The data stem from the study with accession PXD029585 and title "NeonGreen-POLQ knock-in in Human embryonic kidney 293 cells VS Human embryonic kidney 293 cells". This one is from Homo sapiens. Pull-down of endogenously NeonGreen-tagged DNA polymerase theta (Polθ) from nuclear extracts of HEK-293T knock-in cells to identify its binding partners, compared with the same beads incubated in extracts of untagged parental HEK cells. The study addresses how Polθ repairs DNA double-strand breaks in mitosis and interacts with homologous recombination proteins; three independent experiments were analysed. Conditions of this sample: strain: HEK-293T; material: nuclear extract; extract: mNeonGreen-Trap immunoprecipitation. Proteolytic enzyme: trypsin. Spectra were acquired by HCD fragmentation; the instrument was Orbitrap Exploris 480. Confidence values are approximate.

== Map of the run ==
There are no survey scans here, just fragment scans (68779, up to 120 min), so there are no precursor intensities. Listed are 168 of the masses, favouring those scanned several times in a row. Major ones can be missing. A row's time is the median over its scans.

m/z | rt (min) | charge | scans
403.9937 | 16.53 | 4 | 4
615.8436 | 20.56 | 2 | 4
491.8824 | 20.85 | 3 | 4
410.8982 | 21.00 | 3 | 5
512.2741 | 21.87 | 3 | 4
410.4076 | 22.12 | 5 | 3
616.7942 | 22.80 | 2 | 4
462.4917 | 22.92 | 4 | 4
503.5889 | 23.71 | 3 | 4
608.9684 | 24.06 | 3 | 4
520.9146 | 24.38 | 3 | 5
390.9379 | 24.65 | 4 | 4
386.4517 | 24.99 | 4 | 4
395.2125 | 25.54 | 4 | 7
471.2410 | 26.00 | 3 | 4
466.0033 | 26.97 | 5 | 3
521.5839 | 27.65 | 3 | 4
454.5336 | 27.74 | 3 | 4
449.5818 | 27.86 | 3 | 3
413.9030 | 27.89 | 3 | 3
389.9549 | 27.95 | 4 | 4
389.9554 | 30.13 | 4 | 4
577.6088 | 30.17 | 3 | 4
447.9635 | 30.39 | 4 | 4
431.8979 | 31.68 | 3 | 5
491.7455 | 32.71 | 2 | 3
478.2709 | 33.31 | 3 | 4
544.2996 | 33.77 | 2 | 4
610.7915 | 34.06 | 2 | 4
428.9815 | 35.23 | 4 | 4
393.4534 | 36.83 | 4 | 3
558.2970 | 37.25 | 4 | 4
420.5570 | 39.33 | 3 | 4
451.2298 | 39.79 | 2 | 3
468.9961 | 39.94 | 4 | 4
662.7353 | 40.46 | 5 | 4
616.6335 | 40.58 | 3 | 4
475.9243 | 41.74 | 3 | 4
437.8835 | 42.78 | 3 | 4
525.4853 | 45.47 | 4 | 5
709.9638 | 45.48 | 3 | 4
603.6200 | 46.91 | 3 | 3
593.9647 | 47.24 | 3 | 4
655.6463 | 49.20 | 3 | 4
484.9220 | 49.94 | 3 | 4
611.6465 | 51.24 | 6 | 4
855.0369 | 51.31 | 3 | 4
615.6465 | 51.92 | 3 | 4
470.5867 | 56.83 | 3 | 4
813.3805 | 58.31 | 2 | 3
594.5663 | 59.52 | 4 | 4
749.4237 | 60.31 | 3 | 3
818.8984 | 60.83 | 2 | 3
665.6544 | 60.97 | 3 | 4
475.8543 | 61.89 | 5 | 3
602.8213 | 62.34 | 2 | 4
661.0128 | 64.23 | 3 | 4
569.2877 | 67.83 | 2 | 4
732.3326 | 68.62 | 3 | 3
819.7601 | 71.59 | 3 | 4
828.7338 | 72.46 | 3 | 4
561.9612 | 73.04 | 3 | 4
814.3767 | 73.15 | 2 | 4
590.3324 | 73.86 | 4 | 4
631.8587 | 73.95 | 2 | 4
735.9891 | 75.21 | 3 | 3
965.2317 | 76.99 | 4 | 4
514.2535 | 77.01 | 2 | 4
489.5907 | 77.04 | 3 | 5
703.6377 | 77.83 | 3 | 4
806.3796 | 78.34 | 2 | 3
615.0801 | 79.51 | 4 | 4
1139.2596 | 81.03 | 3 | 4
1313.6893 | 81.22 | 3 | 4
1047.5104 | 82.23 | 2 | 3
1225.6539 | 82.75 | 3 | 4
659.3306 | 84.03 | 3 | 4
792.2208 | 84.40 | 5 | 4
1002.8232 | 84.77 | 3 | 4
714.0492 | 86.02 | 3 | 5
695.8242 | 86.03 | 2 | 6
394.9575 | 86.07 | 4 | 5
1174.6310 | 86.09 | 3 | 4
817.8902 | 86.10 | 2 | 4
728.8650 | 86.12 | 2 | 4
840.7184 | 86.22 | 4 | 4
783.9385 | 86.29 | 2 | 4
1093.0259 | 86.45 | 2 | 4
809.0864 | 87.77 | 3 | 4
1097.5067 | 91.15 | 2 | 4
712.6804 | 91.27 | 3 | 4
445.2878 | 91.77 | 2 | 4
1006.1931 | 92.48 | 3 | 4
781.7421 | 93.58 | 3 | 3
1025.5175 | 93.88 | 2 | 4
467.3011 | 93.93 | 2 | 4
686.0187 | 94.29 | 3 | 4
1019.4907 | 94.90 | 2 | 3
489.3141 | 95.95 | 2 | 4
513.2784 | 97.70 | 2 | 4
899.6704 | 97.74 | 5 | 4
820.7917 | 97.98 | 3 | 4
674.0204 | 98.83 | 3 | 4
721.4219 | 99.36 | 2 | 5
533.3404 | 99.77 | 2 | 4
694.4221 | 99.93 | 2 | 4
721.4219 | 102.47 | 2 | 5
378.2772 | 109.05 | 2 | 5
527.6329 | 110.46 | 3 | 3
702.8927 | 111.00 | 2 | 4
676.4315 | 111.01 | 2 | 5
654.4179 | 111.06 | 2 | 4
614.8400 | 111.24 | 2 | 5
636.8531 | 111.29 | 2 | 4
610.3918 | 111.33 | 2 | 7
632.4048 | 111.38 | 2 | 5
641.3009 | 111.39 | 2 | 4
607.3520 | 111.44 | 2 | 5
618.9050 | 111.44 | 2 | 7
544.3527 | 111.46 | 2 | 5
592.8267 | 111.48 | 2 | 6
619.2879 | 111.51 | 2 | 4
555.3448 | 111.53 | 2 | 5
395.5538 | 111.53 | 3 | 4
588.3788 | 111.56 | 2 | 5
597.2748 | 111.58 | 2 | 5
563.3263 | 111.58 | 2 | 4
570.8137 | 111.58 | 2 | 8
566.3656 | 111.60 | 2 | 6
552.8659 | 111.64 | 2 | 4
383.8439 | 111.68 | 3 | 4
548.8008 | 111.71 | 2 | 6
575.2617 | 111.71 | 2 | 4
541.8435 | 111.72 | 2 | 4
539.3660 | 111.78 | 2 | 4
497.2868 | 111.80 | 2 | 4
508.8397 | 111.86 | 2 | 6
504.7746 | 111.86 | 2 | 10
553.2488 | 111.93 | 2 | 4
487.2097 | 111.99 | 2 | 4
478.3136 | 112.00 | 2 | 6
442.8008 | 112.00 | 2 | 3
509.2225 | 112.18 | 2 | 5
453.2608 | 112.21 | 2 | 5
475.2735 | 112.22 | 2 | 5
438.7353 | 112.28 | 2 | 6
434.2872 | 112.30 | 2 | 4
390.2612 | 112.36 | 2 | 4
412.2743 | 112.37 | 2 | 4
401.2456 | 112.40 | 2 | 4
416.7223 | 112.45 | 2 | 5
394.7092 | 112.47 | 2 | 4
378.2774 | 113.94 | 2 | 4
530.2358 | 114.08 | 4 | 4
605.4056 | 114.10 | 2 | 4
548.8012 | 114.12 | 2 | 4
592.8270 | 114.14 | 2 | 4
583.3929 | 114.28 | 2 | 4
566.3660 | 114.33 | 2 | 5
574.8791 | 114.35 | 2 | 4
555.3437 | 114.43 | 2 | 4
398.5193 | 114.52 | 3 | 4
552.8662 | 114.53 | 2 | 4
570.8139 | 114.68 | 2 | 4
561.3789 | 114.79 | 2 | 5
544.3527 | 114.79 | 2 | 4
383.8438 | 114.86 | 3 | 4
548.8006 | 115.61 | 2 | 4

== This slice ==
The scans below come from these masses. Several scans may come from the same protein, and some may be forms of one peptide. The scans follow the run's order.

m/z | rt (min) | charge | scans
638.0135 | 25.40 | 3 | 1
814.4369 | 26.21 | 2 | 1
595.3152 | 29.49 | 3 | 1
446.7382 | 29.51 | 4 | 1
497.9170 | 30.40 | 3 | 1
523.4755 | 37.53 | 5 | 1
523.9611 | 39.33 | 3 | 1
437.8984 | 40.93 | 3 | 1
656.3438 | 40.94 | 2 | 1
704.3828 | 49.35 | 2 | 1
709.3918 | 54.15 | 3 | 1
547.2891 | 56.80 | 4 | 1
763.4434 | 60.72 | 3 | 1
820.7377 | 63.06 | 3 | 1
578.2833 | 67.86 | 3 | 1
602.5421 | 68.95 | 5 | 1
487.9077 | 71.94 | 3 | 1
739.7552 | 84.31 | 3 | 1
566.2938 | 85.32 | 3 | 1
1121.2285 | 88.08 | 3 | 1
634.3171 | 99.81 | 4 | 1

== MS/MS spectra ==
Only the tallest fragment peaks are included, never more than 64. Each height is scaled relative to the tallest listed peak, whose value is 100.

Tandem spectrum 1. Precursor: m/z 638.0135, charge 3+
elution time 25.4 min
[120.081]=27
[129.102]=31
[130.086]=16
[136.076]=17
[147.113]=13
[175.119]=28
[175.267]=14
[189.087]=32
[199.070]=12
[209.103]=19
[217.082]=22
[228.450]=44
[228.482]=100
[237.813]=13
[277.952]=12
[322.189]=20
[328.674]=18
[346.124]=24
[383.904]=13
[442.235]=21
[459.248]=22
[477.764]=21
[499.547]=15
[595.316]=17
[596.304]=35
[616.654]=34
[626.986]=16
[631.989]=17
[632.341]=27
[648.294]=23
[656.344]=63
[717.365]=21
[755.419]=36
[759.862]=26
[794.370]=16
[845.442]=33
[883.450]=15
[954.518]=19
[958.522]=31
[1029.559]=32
Likeliest peptide: QRVSGQVQALQNHYRK
ID confidence: good, 90%
Other contenders: none close
Interpreted peaks: 147.113 y1 | 717.365 y5 | 845.442 y6 | 958.522 y7 | 1029.559 y8 | 656.344 b6 | 328.674 b6^2 | 755.419 b7 | 442.235 b8^2 | 954.518 b9 | 477.764 b9^2 | 883.450 b15^2 | 129.102 y1-H2O | 130.086 y1-NH3 | 632.341 prec-NH3^3 | 136.076 imm. Y

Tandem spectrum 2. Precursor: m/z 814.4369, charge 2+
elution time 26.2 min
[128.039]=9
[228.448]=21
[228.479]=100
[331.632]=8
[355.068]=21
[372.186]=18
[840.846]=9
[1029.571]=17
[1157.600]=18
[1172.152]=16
Likeliest peptide: VSGQVQALQNHYRK
ID confidence: tentative, 60%
Other contenders: anything else (tentative, 40%)
Interpreted peaks: 1029.571 y8 | 1157.600 y9 | 372.186 b4

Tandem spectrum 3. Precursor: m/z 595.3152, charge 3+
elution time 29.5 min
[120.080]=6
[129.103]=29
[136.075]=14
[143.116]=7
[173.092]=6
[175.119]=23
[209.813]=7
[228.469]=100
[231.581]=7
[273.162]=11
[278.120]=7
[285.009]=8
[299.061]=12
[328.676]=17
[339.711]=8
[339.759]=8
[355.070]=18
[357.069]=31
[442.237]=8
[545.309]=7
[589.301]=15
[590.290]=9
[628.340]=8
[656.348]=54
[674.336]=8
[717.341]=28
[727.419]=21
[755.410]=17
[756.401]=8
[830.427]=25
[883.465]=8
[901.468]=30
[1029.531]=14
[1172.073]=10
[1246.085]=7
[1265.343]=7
Relative to scan 1, the neutral mass is about 128.09 Da lighter. The peaks in common include scan 1's b6, b6^2, b7 and b8^2. Moved by the same mass: scan 1's y6 to 717.341 (y5 here), y7 to 830.427 (y6 here), y8 to 901.468 (y7 here).
Likeliest peptide: QRVSGQVQALQNHYR
ID confidence: good, 90%
Other contenders: none close
Interpreted peaks: 175.119 y1 | 717.341 y5 | 830.427 y6 | 901.468 y7 | 1029.531 y8 | 656.348 b6 | 328.676 b6^2 | 755.410 b7 | 883.465 b8 | 442.237 b8^2 | 727.419 a7 | 589.301 prec-H2O^3 | 136.075 imm. Y

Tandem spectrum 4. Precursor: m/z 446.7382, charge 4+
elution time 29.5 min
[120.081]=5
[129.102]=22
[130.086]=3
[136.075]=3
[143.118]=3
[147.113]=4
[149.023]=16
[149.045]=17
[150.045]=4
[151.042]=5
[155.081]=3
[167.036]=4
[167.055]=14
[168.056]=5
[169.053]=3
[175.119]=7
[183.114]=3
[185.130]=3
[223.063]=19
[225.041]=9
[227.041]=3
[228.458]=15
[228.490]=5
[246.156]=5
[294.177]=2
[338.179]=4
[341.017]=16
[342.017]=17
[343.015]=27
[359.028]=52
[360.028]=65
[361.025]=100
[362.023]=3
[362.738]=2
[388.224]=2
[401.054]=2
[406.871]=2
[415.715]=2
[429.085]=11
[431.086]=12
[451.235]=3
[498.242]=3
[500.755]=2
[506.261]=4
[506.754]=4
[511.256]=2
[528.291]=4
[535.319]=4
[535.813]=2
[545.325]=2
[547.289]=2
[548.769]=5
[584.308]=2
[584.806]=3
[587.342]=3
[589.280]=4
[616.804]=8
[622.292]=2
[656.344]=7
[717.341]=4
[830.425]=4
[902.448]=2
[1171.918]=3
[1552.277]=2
Same neutral mass as scan 3, at another charge and at about the same time. Shared peaks include that scan's b6, y1, y5 and y6.
Likeliest peptide: QRVSGQVQALQNHYR
ID confidence: good, 90%
Other contenders: none close
Interpreted peaks: 175.119 y1 | 338.179 y2 | 589.280 y4 | 717.341 y5 | 830.425 y6 | 415.715 y6^2 | 451.235 y7^2 | 528.291 b5 | 656.344 b6 | 506.754 y8-NH3^2 | 511.256 b5-NH3 | 136.075 imm. Y

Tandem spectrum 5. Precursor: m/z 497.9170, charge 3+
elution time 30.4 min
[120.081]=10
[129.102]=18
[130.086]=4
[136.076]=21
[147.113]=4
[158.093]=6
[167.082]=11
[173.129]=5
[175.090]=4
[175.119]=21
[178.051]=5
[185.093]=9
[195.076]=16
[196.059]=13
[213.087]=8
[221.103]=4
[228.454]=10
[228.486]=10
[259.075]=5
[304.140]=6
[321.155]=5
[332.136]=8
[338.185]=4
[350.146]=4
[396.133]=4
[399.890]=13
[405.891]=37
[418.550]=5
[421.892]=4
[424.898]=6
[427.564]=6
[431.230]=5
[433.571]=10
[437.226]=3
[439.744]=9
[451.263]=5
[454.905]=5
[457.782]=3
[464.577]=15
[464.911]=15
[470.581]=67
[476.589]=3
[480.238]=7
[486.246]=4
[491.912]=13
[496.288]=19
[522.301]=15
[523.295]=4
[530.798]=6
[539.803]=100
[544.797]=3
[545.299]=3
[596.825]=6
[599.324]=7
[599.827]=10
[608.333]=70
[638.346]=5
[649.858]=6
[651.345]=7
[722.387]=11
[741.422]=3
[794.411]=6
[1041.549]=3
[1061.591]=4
Likeliest peptide: EM(ox)HSLRAEALYR
ID confidence: firm, 99%
Other contenders: none close
Interpreted peaks: 175.119 y1 | 338.185 y2 | 451.263 y3 | 522.301 y4 | 651.345 y5 | 722.387 y6 | 439.744 y7^2 | 496.288 y8^2 | 539.803 y9^2 | 608.333 y10^2 | 405.891 y10^3 | 454.905 y11^3 | 158.093 y1-NH3 | 321.155 y2-NH3 | 431.230 y7-NH3^2 | 530.798 y9-H2O^2 | 599.324 y10-H2O^2 | 599.827 y10-NH3^2 | 213.087 b2-CH4SO | 259.075 b2-H2O | 350.146 b3-CH4SO | 396.133 b3-H2O | 491.912 prec-H2O^3 | 136.076 imm. Y

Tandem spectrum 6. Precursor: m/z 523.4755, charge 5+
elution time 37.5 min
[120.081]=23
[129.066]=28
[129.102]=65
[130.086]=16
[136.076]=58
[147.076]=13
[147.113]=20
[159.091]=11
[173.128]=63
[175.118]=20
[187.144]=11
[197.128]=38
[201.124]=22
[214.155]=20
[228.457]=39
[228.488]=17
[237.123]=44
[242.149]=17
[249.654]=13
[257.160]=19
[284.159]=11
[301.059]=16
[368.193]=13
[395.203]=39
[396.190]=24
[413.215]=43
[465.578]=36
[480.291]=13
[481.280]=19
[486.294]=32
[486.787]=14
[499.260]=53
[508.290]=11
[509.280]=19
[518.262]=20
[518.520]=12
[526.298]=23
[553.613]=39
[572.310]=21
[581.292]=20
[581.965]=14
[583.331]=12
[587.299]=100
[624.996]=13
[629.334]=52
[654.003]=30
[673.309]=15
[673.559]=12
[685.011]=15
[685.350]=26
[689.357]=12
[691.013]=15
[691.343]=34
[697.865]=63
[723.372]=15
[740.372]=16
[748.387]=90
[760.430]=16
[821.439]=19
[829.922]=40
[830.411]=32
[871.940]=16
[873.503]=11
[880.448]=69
Likeliest peptide: QIGGGIQSITYTHNGDISRKPNTR
ID confidence: firm, 99%
Other contenders: none close
Interpreted peaks: 175.118 y1 | 486.294 y8^2 | 572.310 y10^2 | 629.334 y11^2 | 697.865 y12^2 | 465.578 y12^3 | 748.387 y13^2 | 499.260 y13^3 | 829.922 y14^2 | 553.613 y14^3 | 880.448 y15^2 | 587.299 y15^3 | 624.996 y16^3 | 654.003 y17^3 | 242.149 b2 | 413.215 b5 | 526.298 b6 | 689.357 y12-NH3^2 | 871.940 y15-NH3^2 | 395.203 b5-H2O | 396.190 b5-NH3 | 508.290 b6-H2O | 723.372 b8-H2O | 214.155 a2 | 173.128 internal-SI-CO | 201.124 internal-SI | 136.076 imm. Y

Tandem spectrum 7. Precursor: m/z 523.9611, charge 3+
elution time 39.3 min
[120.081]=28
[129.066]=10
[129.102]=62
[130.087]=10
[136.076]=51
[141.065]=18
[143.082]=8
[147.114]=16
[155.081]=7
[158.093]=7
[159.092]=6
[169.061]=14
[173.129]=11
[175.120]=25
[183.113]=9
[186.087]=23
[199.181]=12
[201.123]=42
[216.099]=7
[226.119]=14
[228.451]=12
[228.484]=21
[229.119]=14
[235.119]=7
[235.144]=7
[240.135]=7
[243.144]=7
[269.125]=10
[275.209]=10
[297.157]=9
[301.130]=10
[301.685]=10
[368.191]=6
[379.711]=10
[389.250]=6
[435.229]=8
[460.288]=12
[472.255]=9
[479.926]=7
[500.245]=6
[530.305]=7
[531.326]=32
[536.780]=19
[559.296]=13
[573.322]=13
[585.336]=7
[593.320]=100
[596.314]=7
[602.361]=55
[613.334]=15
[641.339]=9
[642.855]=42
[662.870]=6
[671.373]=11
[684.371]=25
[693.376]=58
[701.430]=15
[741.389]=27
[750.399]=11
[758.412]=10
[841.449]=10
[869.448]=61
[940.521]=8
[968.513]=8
Likeliest peptide: DLDRIAGQVAAANKK
ID confidence: firm, 99%
Other contenders: none close
Interpreted peaks: 147.114 y1 | 275.209 y2 | 389.250 y3 | 460.288 y4 | 531.326 y5 | 602.361 y6 | 301.685 y6^2 | 701.430 y7 | 671.373 y13^2 | 229.119 b2 | 500.245 b4 | 613.334 b5 | 684.371 b6 | 741.389 b7 | 869.448 b8 | 435.229 b8^2 | 968.513 b9 | 129.102 y1-H2O | 130.087 y1-NH3 | 585.336 y6-NH3 | 940.521 y10-NH3 | 662.870 y13-NH3^2 | 596.314 b5-NH3 | 201.123 a2 | 472.255 a4 | 841.449 a8

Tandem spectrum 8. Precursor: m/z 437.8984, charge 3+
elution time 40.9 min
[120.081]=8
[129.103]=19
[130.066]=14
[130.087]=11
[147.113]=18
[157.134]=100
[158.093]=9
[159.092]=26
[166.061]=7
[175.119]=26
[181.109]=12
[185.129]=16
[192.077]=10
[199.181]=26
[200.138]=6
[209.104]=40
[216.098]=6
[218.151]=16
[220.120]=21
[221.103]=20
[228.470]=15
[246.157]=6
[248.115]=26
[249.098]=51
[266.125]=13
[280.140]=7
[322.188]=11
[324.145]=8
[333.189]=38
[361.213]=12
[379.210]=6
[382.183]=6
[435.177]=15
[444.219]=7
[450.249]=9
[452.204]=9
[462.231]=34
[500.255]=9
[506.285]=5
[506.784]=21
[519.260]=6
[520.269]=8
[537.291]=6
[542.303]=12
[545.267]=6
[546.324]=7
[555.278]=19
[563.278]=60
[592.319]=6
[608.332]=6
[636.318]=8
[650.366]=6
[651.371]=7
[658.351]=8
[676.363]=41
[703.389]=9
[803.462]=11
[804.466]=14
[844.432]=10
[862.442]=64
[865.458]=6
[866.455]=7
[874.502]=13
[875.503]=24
Likeliest peptide: AIQHWLTESAR
ID confidence: firm, 99%
Other contenders: none close
Interpreted peaks: 175.119 y1 | 246.157 y2 | 333.189 y3 | 462.231 y4 | 563.278 y5 | 676.363 y6 | 862.442 y7 | 500.255 y8^2 | 185.129 b2 | 450.249 b4 | 158.093 y1-NH3 | 444.219 y4-H2O | 545.267 y5-H2O | 658.351 y6-H2O | 844.432 y7-H2O | 555.278 y9-H2O^2 | 157.134 a2 | 266.125 internal-QH | 324.145 internal-HW | 379.210 internal-IQH | 452.204 internal-QHW | 159.092 imm. W
Apparently also in the isolation window: LIAHAGSLTNLAK, 3+, precursor 436.93. Ions: 147.113 y1 | 218.151 y2 | 546.324 y5 | 650.366 b7 | 803.462 y8 | 874.502 y9

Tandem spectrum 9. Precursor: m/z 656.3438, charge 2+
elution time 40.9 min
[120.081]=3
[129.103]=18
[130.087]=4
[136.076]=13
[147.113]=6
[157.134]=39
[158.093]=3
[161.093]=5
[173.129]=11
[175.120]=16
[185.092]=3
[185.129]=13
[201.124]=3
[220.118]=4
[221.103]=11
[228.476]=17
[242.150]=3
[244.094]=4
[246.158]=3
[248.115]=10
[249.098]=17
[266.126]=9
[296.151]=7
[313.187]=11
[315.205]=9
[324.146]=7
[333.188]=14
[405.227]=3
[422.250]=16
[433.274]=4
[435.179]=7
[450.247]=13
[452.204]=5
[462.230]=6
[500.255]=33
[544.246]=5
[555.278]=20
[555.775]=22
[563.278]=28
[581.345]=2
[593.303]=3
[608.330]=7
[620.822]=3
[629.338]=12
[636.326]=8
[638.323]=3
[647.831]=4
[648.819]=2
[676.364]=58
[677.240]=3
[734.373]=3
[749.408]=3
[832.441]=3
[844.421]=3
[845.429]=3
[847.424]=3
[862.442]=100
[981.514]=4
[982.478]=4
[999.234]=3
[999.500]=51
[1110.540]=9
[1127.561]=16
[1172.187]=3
The same neutral mass as scan 8, in a different charge state and at about the same time. Shared peaks include that scan's y1, y2, y3, y4, y5, y6, y7 and y8^2.
Likeliest peptide: AIQHWLTESAR
ID confidence: firm, 99%
Other contenders: none close
Interpreted peaks: 175.120 y1 | 246.158 y2 | 333.188 y3 | 462.230 y4 | 563.278 y5 | 676.364 y6 | 862.442 y7 | 999.500 y8 | 500.255 y8^2 | 1127.561 y9 | 620.822 y10^2 | 185.129 b2 | 313.187 b3 | 450.247 b4 | 636.326 b5 | 749.408 b6 | 158.093 y1-NH3 | 982.478 y8-NH3 | 1110.540 y9-NH3 | 555.278 y9-H2O^2 | 555.775 y9-NH3^2 | 832.441 b7-H2O | 157.134 a2 | 422.250 a4 | 608.330 a5 | 647.831 prec-NH3^2 | 242.150 internal-IQ | 266.126 internal-QH | 296.151 internal-HW-CO | 324.146 internal-HW | 452.204 internal-QHW

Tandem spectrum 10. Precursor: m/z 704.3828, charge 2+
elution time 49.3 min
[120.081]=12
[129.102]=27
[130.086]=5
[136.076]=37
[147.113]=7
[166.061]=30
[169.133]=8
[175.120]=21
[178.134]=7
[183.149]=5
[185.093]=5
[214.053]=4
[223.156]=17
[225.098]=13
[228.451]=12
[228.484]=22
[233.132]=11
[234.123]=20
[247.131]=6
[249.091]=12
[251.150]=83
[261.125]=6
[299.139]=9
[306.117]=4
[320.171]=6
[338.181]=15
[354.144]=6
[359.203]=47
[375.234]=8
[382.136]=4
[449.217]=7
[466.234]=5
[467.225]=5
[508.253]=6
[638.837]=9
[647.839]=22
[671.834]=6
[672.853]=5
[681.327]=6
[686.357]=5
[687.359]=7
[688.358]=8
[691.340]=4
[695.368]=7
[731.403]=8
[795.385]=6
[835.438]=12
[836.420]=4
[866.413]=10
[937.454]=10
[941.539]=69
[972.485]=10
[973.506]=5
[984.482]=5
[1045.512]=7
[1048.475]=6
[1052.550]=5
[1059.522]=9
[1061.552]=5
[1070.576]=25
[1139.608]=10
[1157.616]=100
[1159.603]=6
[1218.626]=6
Likeliest peptide: LHSEPILQDLSR
ID confidence: firm, 99%
Other contenders: none close
Interpreted peaks: 175.120 y1 | 375.234 y3 | 731.403 y6 | 941.539 y8 | 1070.576 y9 | 1157.616 y10 | 647.839 y11^2 | 251.150 b2 | 338.181 b3 | 467.225 b4 | 1139.608 y10-H2O | 638.837 y11-H2O^2 | 320.171 b3-H2O | 449.217 b4-H2O | 223.156 a2 | 695.368 prec-H2O^2 | 225.098 internal-HS

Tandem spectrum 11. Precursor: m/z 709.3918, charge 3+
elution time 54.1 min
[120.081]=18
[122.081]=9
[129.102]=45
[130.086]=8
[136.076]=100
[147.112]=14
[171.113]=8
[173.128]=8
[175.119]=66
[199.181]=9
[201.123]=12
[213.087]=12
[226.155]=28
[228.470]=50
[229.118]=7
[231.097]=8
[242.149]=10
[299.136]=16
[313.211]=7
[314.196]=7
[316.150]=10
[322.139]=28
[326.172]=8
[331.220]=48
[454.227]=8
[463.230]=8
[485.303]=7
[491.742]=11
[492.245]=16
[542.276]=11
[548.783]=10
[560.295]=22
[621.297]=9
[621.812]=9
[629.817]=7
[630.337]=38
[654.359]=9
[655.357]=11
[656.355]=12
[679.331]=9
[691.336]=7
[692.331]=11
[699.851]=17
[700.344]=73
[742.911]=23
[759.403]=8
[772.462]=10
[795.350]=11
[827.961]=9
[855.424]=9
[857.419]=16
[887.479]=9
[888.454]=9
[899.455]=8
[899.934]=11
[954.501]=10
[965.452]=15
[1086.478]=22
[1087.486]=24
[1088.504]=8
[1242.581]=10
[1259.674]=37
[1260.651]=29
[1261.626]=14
Likeliest peptide: ETLQAVPKPGAFDLEQVKR
ID confidence: good, 90%
Other contenders: none close
Interpreted peaks: 175.119 y1 | 772.462 y6 | 887.479 y7 | 1259.674 y11 | 630.337 y11^2 | 742.911 y13^2 | 827.961 y15^2 | 231.097 b2 | 213.087 b2-H2O | 326.172 b3-H2O | 454.227 b4-H2O | 120.081 imm. F

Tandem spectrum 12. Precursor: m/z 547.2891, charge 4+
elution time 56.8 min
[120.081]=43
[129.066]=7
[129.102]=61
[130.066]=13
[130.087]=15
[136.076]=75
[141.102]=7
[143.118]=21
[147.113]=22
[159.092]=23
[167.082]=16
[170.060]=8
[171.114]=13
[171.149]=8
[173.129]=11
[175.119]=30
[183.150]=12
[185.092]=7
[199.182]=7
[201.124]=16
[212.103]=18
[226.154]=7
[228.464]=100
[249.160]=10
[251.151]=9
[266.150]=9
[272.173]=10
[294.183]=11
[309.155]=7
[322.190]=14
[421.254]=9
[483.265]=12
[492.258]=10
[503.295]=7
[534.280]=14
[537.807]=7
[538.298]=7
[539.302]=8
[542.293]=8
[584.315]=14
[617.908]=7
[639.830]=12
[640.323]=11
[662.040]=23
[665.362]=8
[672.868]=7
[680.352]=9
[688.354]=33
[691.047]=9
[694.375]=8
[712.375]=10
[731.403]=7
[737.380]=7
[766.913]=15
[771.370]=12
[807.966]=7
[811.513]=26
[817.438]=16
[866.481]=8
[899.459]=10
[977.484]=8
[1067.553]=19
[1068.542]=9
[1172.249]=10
Likeliest peptide: VAIHYINPPNPAKDNFTFK
ID confidence: firm, 99%
Other contenders: none close
Interpreted peaks: 147.113 y1 | 294.183 y2 | 542.293 y4 | 771.370 y6 | 899.459 y7 | 1067.553 y9 | 534.280 y9^2 | 639.830 y11^2 | 688.354 y12^2 | 171.114 b2 | 421.254 b4 | 584.315 b5 | 129.102 y1-H2O | 130.087 y1-NH3 | 143.118 a2 | 309.155 internal-NPP | 322.190 internal-AIH | 120.081 imm. F | 136.076 imm. Y

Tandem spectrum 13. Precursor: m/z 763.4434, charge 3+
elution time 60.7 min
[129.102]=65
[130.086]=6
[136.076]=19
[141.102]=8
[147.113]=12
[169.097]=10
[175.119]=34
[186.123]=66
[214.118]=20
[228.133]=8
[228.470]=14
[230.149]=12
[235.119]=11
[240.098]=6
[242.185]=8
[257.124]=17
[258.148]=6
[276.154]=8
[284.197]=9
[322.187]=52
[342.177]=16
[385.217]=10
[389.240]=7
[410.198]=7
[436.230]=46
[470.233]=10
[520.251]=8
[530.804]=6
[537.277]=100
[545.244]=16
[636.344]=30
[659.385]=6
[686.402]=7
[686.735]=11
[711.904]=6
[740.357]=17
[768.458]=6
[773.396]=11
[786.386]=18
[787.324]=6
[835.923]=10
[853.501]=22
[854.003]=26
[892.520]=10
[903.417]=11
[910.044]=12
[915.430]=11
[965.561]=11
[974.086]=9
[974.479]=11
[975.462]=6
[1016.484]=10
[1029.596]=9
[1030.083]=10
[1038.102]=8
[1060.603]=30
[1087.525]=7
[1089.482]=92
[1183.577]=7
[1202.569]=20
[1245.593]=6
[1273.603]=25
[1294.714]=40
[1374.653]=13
Likeliest peptide: NVQQIGILKPHPAYVQLLEK
ID confidence: firm, 99%
Other contenders: none close
Interpreted peaks: 147.113 y1 | 276.154 y2 | 389.240 y3 | 892.520 y7 | 1060.603 y9 | 530.804 y9^2 | 1294.714 y11 | 711.904 y12^2 | 853.501 y15^2 | 910.044 y16^2 | 1038.102 y18^2 | 214.118 b2 | 342.177 b3 | 470.233 b4 | 129.102 y1-H2O | 130.086 y1-NH3 | 258.148 y2-H2O | 965.561 y17-NH3^2 | 1029.596 y18-NH3^2 | 186.123 a2 | 284.197 internal-IGI | 136.076 imm. Y | 854.003 y15^2 13C

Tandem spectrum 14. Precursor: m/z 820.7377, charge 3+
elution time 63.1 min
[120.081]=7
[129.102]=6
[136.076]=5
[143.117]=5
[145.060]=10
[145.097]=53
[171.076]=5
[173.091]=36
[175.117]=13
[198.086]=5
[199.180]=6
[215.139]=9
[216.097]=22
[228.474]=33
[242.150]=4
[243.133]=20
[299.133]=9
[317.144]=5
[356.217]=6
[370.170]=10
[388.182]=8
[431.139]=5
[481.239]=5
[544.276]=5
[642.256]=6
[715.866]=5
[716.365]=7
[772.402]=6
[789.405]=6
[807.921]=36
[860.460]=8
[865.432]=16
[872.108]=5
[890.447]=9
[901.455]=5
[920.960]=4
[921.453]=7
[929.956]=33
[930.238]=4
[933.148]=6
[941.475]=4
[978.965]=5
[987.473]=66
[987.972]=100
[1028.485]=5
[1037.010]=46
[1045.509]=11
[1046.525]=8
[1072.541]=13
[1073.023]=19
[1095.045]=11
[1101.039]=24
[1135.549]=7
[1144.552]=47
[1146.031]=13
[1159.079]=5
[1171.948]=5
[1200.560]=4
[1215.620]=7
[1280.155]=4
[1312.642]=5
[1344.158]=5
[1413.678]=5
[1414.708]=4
Likeliest peptide: TASGAVDEDALTLEELEEQQRR
ID confidence: good, 90%
Other contenders: none close
Interpreted peaks: 175.117 y1 | 544.276 y8^2 | 715.866 y11^2 | 772.402 y12^2 | 807.921 y13^2 | 865.432 y14^2 | 929.956 y15^2 | 987.473 y16^2 | 1037.010 y17^2 | 1072.541 y18^2 | 1101.039 y19^2 | 1144.552 y20^2 | 173.091 b2 | 317.144 b4 | 388.182 b5 | 941.475 y7-NH3 | 1312.642 y10-NH3 | 1413.678 y11-NH3 | 920.960 y15-H2O^2 | 921.453 y15-NH3^2 | 978.965 y16-NH3^2 | 1028.485 y17-NH3^2 | 1135.549 y20-H2O^2 | 299.133 b4-H2O | 370.170 b5-H2O | 145.097 a2 | 145.060 internal-SG | 198.086 internal-ASG-H2O | 215.139 internal-LT | 216.097 internal-ASG | 243.133 internal-LE | 431.139 internal-DEDA | 716.365 y11^2 13C | 987.972 y16^2 13C

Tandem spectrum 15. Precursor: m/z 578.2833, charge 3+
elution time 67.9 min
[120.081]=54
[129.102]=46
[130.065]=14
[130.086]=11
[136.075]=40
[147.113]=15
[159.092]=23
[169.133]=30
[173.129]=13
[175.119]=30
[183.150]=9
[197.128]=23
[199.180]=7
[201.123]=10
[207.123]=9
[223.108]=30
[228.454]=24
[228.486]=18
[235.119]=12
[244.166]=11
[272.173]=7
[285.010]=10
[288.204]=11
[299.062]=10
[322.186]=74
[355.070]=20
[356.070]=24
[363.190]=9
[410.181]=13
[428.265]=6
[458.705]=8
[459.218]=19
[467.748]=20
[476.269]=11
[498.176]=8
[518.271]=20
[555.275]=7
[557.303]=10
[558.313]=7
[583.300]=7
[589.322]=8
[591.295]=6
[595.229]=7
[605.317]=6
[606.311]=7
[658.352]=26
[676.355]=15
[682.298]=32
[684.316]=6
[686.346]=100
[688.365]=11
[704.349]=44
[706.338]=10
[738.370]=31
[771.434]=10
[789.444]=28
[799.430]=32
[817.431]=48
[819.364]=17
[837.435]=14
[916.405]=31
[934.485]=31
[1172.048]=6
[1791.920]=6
Likeliest peptide: DRVFWLPHNMDFR
ID confidence: firm, 99%
Other contenders: none close
Interpreted peaks: 175.119 y1 | 322.186 y2 | 682.298 y5 | 819.364 y6 | 410.181 y6^2 | 916.405 y7 | 458.705 y7^2 | 518.271 b4 | 704.349 b5 | 817.431 b6 | 583.300 b9^2 | 706.338 b11^2 | 686.346 b5-H2O | 799.430 b6-H2O | 676.355 a5 | 789.444 a6 | 207.123 internal-PH-CO | 235.119 internal-PH | 498.176 internal-HNMD | 589.322 internal-RVFW | 595.229 internal-PHNMD | 120.081 imm. F | 159.092 imm. W

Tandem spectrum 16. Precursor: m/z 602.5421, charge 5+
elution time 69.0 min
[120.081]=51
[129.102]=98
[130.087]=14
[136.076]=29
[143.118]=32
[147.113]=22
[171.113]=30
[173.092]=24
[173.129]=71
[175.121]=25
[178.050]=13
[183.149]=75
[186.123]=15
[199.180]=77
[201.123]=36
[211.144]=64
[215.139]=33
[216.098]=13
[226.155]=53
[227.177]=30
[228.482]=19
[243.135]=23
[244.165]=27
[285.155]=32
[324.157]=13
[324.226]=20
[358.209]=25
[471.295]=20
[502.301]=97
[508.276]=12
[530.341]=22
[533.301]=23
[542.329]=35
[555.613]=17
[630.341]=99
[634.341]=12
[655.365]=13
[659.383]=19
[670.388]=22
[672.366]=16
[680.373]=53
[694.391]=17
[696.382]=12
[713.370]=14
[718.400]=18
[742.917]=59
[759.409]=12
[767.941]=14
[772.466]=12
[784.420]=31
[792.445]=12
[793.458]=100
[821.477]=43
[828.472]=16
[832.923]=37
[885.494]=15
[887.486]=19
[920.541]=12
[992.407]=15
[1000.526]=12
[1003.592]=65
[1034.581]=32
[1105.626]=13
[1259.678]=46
Against scan 11, the neutral mass is about 882.52 Da heavier. Shared peaks include scan 11's y1, y6, y7, y11, y11^2 and y13^2.
Likeliest peptide: ILEASQLKETLQAVPKPGAFDLEQVKR
ID confidence: good, 90%
Other contenders: none close
Interpreted peaks: 175.121 y1 | 530.341 y4 | 659.383 y5 | 772.466 y6 | 887.486 y7 | 1034.581 y8 | 1259.678 y11 | 630.341 y11^2 | 694.391 y12^2 | 742.917 y13^2 | 792.445 y14^2 | 227.177 b2 | 199.180 a2 | 120.081 imm. F

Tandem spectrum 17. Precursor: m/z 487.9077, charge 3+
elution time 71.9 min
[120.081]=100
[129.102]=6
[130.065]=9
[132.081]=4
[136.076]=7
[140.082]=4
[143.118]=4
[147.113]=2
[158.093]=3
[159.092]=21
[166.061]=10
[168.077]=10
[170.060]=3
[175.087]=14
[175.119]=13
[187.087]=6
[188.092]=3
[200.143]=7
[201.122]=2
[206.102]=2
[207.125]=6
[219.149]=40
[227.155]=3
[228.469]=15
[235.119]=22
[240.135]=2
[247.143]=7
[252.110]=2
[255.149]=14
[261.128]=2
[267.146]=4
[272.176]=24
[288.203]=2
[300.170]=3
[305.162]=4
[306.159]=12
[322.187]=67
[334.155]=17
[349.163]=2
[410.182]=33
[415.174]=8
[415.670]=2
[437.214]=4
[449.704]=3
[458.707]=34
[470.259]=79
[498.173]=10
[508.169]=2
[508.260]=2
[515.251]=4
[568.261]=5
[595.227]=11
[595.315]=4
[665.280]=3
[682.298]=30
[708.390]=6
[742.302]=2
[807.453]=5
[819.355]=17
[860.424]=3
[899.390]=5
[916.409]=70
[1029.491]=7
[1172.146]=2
Relative to scan 15, this peptide measures about 271.13 Da lighter. Shared peaks include that scan's y1, y2, y5, y6, y6^2, y7 and y7^2. Moved by the same mass: that scan's b4 to 247.143 (b2 here).
Likeliest peptide: VFWLPHNMDFR
ID confidence: firm, 99%
Other contenders: none close
Interpreted peaks: 175.119 y1 | 322.187 y2 | 437.214 y3 | 682.298 y5 | 819.355 y6 | 410.182 y6^2 | 916.409 y7 | 458.707 y7^2 | 1029.491 y8 | 515.251 y8^2 | 247.143 b2 | 158.093 y1-NH3 | 305.162 y2-NH3 | 899.390 y7-NH3 | 449.704 y7-H2O^2 | 219.149 a2 | 207.125 internal-PH-CO | 235.119 internal-PH | 252.110 internal-HN | 272.176 internal-WL-CO | 300.170 internal-WL | 306.159 internal-FW-CO | 334.155 internal-FW | 349.163 internal-PHN | 498.173 internal-HNMD | 595.227 internal-PHNMD | 742.302 internal-PHNMDF | 120.081 imm. F | 159.092 imm. W

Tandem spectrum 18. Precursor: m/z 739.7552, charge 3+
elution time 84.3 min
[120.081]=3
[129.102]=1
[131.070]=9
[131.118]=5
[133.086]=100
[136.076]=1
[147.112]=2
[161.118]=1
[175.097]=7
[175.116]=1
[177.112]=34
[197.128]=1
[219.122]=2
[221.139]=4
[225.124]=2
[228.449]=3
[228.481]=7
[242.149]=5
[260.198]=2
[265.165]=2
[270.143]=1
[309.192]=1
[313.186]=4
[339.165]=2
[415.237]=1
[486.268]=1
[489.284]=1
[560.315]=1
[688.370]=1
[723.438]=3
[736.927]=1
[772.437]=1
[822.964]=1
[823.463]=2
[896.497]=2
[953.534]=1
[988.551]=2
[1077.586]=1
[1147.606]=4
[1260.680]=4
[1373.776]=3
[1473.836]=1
Likeliest peptide: LQALFTAVLLSEEDRATVLK
ID confidence: firm, 99%
Other contenders: none close
Interpreted peaks: 147.112 y1 | 260.198 y2 | 1147.606 y10 | 1260.680 y11 | 1373.776 y12 | 736.927 y13^2 | 772.437 y14^2 | 822.964 y15^2 | 896.497 y16^2 | 988.551 y18^2 | 242.149 b2 | 313.186 b3 | 129.102 y1-H2O | 225.124 b2-NH3 | 120.081 imm. F | 823.463 y15^2 13C

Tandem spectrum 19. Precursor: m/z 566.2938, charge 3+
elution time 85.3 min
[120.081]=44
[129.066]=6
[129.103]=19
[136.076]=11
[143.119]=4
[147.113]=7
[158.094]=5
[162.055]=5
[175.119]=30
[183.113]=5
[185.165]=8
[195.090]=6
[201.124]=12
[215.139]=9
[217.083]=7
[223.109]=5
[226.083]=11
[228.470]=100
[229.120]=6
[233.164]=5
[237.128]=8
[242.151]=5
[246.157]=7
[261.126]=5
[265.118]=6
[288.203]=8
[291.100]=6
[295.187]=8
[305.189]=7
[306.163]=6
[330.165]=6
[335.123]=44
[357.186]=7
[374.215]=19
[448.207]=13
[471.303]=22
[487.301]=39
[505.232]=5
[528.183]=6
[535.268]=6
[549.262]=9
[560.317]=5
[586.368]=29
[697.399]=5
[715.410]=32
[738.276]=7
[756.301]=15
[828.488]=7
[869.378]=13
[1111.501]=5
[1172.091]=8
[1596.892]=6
Likeliest peptide: DW(diox)GHVELLEVLQAR
ID confidence: good, 85%
Other contenders: anything else (speculative, 15%)
Interpreted peaks: 175.119 y1 | 246.157 y2 | 374.215 y3 | 487.301 y4 | 586.368 y5 | 715.410 y6 | 828.488 y7 | 528.183 b4 | 756.301 b6 | 869.378 b7 | 1111.501 b9 | 158.094 y1-NH3 | 357.186 y3-NH3 | 697.399 y6-H2O | 738.276 b6-H2O

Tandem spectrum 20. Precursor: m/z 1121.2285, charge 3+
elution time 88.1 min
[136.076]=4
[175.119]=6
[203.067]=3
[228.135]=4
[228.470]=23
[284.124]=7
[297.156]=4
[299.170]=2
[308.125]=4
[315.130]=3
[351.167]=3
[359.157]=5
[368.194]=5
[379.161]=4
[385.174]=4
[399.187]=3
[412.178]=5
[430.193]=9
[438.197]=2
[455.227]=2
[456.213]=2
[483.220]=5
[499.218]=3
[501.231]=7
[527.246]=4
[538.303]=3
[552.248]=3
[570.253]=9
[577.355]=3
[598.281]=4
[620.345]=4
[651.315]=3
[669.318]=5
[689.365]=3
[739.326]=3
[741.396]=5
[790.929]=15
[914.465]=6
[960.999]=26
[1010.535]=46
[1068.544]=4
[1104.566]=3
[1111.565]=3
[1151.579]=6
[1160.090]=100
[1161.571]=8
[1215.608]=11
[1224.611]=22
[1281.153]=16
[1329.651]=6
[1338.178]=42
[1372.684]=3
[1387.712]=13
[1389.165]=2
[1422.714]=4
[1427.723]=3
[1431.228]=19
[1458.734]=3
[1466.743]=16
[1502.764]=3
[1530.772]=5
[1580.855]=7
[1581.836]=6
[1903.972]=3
Likeliest peptide: DSVGAASVNLEPSDVPQDVYSGVAAQVEVFRR
ID confidence: firm, 99%
Other contenders: none close
Interpreted peaks: 175.119 y1 | 577.355 y4 | 538.303 y9^2 | 741.396 y13^2 | 1580.855 y14 | 790.929 y14^2 | 960.999 y17^2 | 1010.535 y18^2 | 1111.565 y20^2 | 1160.090 y21^2 | 1224.611 y22^2 | 1281.153 y23^2 | 1338.178 y24^2 | 1387.712 y25^2 | 1431.228 y26^2 | 1466.743 y27^2 | 1530.772 y29^2 | 203.067 b2 | 359.157 b4 | 430.193 b5 | 501.231 b6 | 914.465 b10 | 1903.972 y17-NH3 | 1151.579 y21-NH3^2 | 1215.608 y22-H2O^2 | 1329.651 y24-NH3^2 | 1422.714 y26-NH3^2 | 284.124 b3-H2O | 483.220 b6-H2O | 570.253 b7-H2O | 669.318 b8-H2O | 228.135 internal-NL | 299.170 internal-AQV | 308.125 internal-YSG | 399.187 internal-PSDV | 136.076 imm. Y

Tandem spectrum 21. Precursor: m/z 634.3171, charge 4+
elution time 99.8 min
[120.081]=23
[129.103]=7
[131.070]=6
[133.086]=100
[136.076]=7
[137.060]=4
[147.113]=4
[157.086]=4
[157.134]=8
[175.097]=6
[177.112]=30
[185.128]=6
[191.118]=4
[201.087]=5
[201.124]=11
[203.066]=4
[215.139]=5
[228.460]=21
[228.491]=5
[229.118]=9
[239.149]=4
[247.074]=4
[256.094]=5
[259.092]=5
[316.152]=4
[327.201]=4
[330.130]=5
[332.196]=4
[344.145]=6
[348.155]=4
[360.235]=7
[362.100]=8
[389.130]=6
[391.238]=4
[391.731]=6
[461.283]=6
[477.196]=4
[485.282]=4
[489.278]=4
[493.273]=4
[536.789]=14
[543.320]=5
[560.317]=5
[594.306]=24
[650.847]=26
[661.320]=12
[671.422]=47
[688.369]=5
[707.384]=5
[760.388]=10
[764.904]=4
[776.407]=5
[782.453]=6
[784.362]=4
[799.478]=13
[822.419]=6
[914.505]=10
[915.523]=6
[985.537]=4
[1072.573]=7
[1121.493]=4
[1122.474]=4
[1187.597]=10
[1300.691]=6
Likeliest peptide: LAFAEEVMDDILDSADQPLTGRK
ID confidence: firm, 99%
Other contenders: none close
Interpreted peaks: 147.113 y1 | 360.235 y3 | 461.283 y4 | 671.422 y6 | 799.478 y7 | 914.505 y8 | 985.537 y9 | 493.273 y9^2 | 1072.573 y10 | 536.789 y10^2 | 1187.597 y11 | 594.306 y11^2 | 1300.691 y12 | 650.847 y12^2 | 707.384 y13^2 | 764.904 y14^2 | 822.419 y15^2 | 185.128 b2 | 332.196 b3 | 661.320 b6 | 760.388 b7 | 1121.493 b10 | 129.103 y1-H2O | 782.453 y7-NH3 | 391.238 y7-H2O^2 | 391.731 y7-NH3^2 | 157.134 a2 | 201.087 internal-AE | 201.124 internal-EV-CO | 203.066 internal-DS | 215.139 internal-LT | 229.118 internal-EV | 247.074 internal-MD | 259.092 internal-EE | 316.152 internal-LDS | 330.130 internal-AEE | 344.145 internal-DDI | 348.155 internal-FAE | 362.100 internal-MDD | 389.130 internal-DSAD | 477.196 internal-FAEE | 120.081 imm. F

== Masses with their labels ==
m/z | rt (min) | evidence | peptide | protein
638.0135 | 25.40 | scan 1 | QRVSGQVQALQNHYRK | POLRMT
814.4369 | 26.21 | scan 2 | VSGQVQALQNHYRK (uncertain) | POLRMT, if the peptide is right
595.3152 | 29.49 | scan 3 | QRVSGQVQALQNHYR | POLRMT
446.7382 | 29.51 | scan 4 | QRVSGQVQALQNHYR | POLRMT
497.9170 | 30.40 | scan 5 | EM(ox)HSLRAEALYR | POLRMT
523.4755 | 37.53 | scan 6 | QIGGGIQSITYTHNGDISRKPNTR | POLRMT
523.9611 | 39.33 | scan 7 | DLDRIAGQVAAANKK | RPS19
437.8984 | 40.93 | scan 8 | AIQHWLTESAR | POLRMT
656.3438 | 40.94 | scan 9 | AIQHWLTESAR | POLRMT
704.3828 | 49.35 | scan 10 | LHSEPILQDLSR | POLRMT
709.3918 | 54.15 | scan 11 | ETLQAVPKPGAFDLEQVKR | POLRMT
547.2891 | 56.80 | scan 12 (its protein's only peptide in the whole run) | VAIHYINPPNPAKDNFTFK | RAE1 (rests on one peptide)
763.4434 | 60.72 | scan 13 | NVQQIGILKPHPAYVQLLEK | POLRMT
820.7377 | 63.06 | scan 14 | TASGAVDEDALTLEELEEQQRR | ZCCHC8
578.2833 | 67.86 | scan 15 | DRVFWLPHNMDFR | POLRMT
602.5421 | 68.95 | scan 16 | ILEASQLKETLQAVPKPGAFDLEQVKR | POLRMT
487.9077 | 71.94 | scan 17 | VFWLPHNMDFR | POLRMT
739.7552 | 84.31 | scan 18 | LQALFTAVLLSEEDRATVLK | POLRMT
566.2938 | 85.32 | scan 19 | DW(diox)GHVELLEVLQAR | POLRMT
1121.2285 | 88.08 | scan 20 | DSVGAASVNLEPSDVPQDVYSGVAAQVEVFRR | POLRMT
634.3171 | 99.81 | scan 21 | LAFAEEVMDDILDSADQPLTGRK | POLRMT

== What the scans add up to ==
- Scans 1, 3, 4, 5, 6, 8, 9, 10, 11, 13, 15, 16, 17, 18, 19, 20 and 21: 15 peptides of DNA-directed RNA polymerase, mitochondrial (POLRMT, O00411). These scans cover residues 56-69, 330-349, 517-532, 614-633, 771-782, 791-803, 861-883, 937-968, 1049-1059, 1090-1113, 1174-1185 and 1198-1224 of its 1230 residues. Scan 2 may belong here too.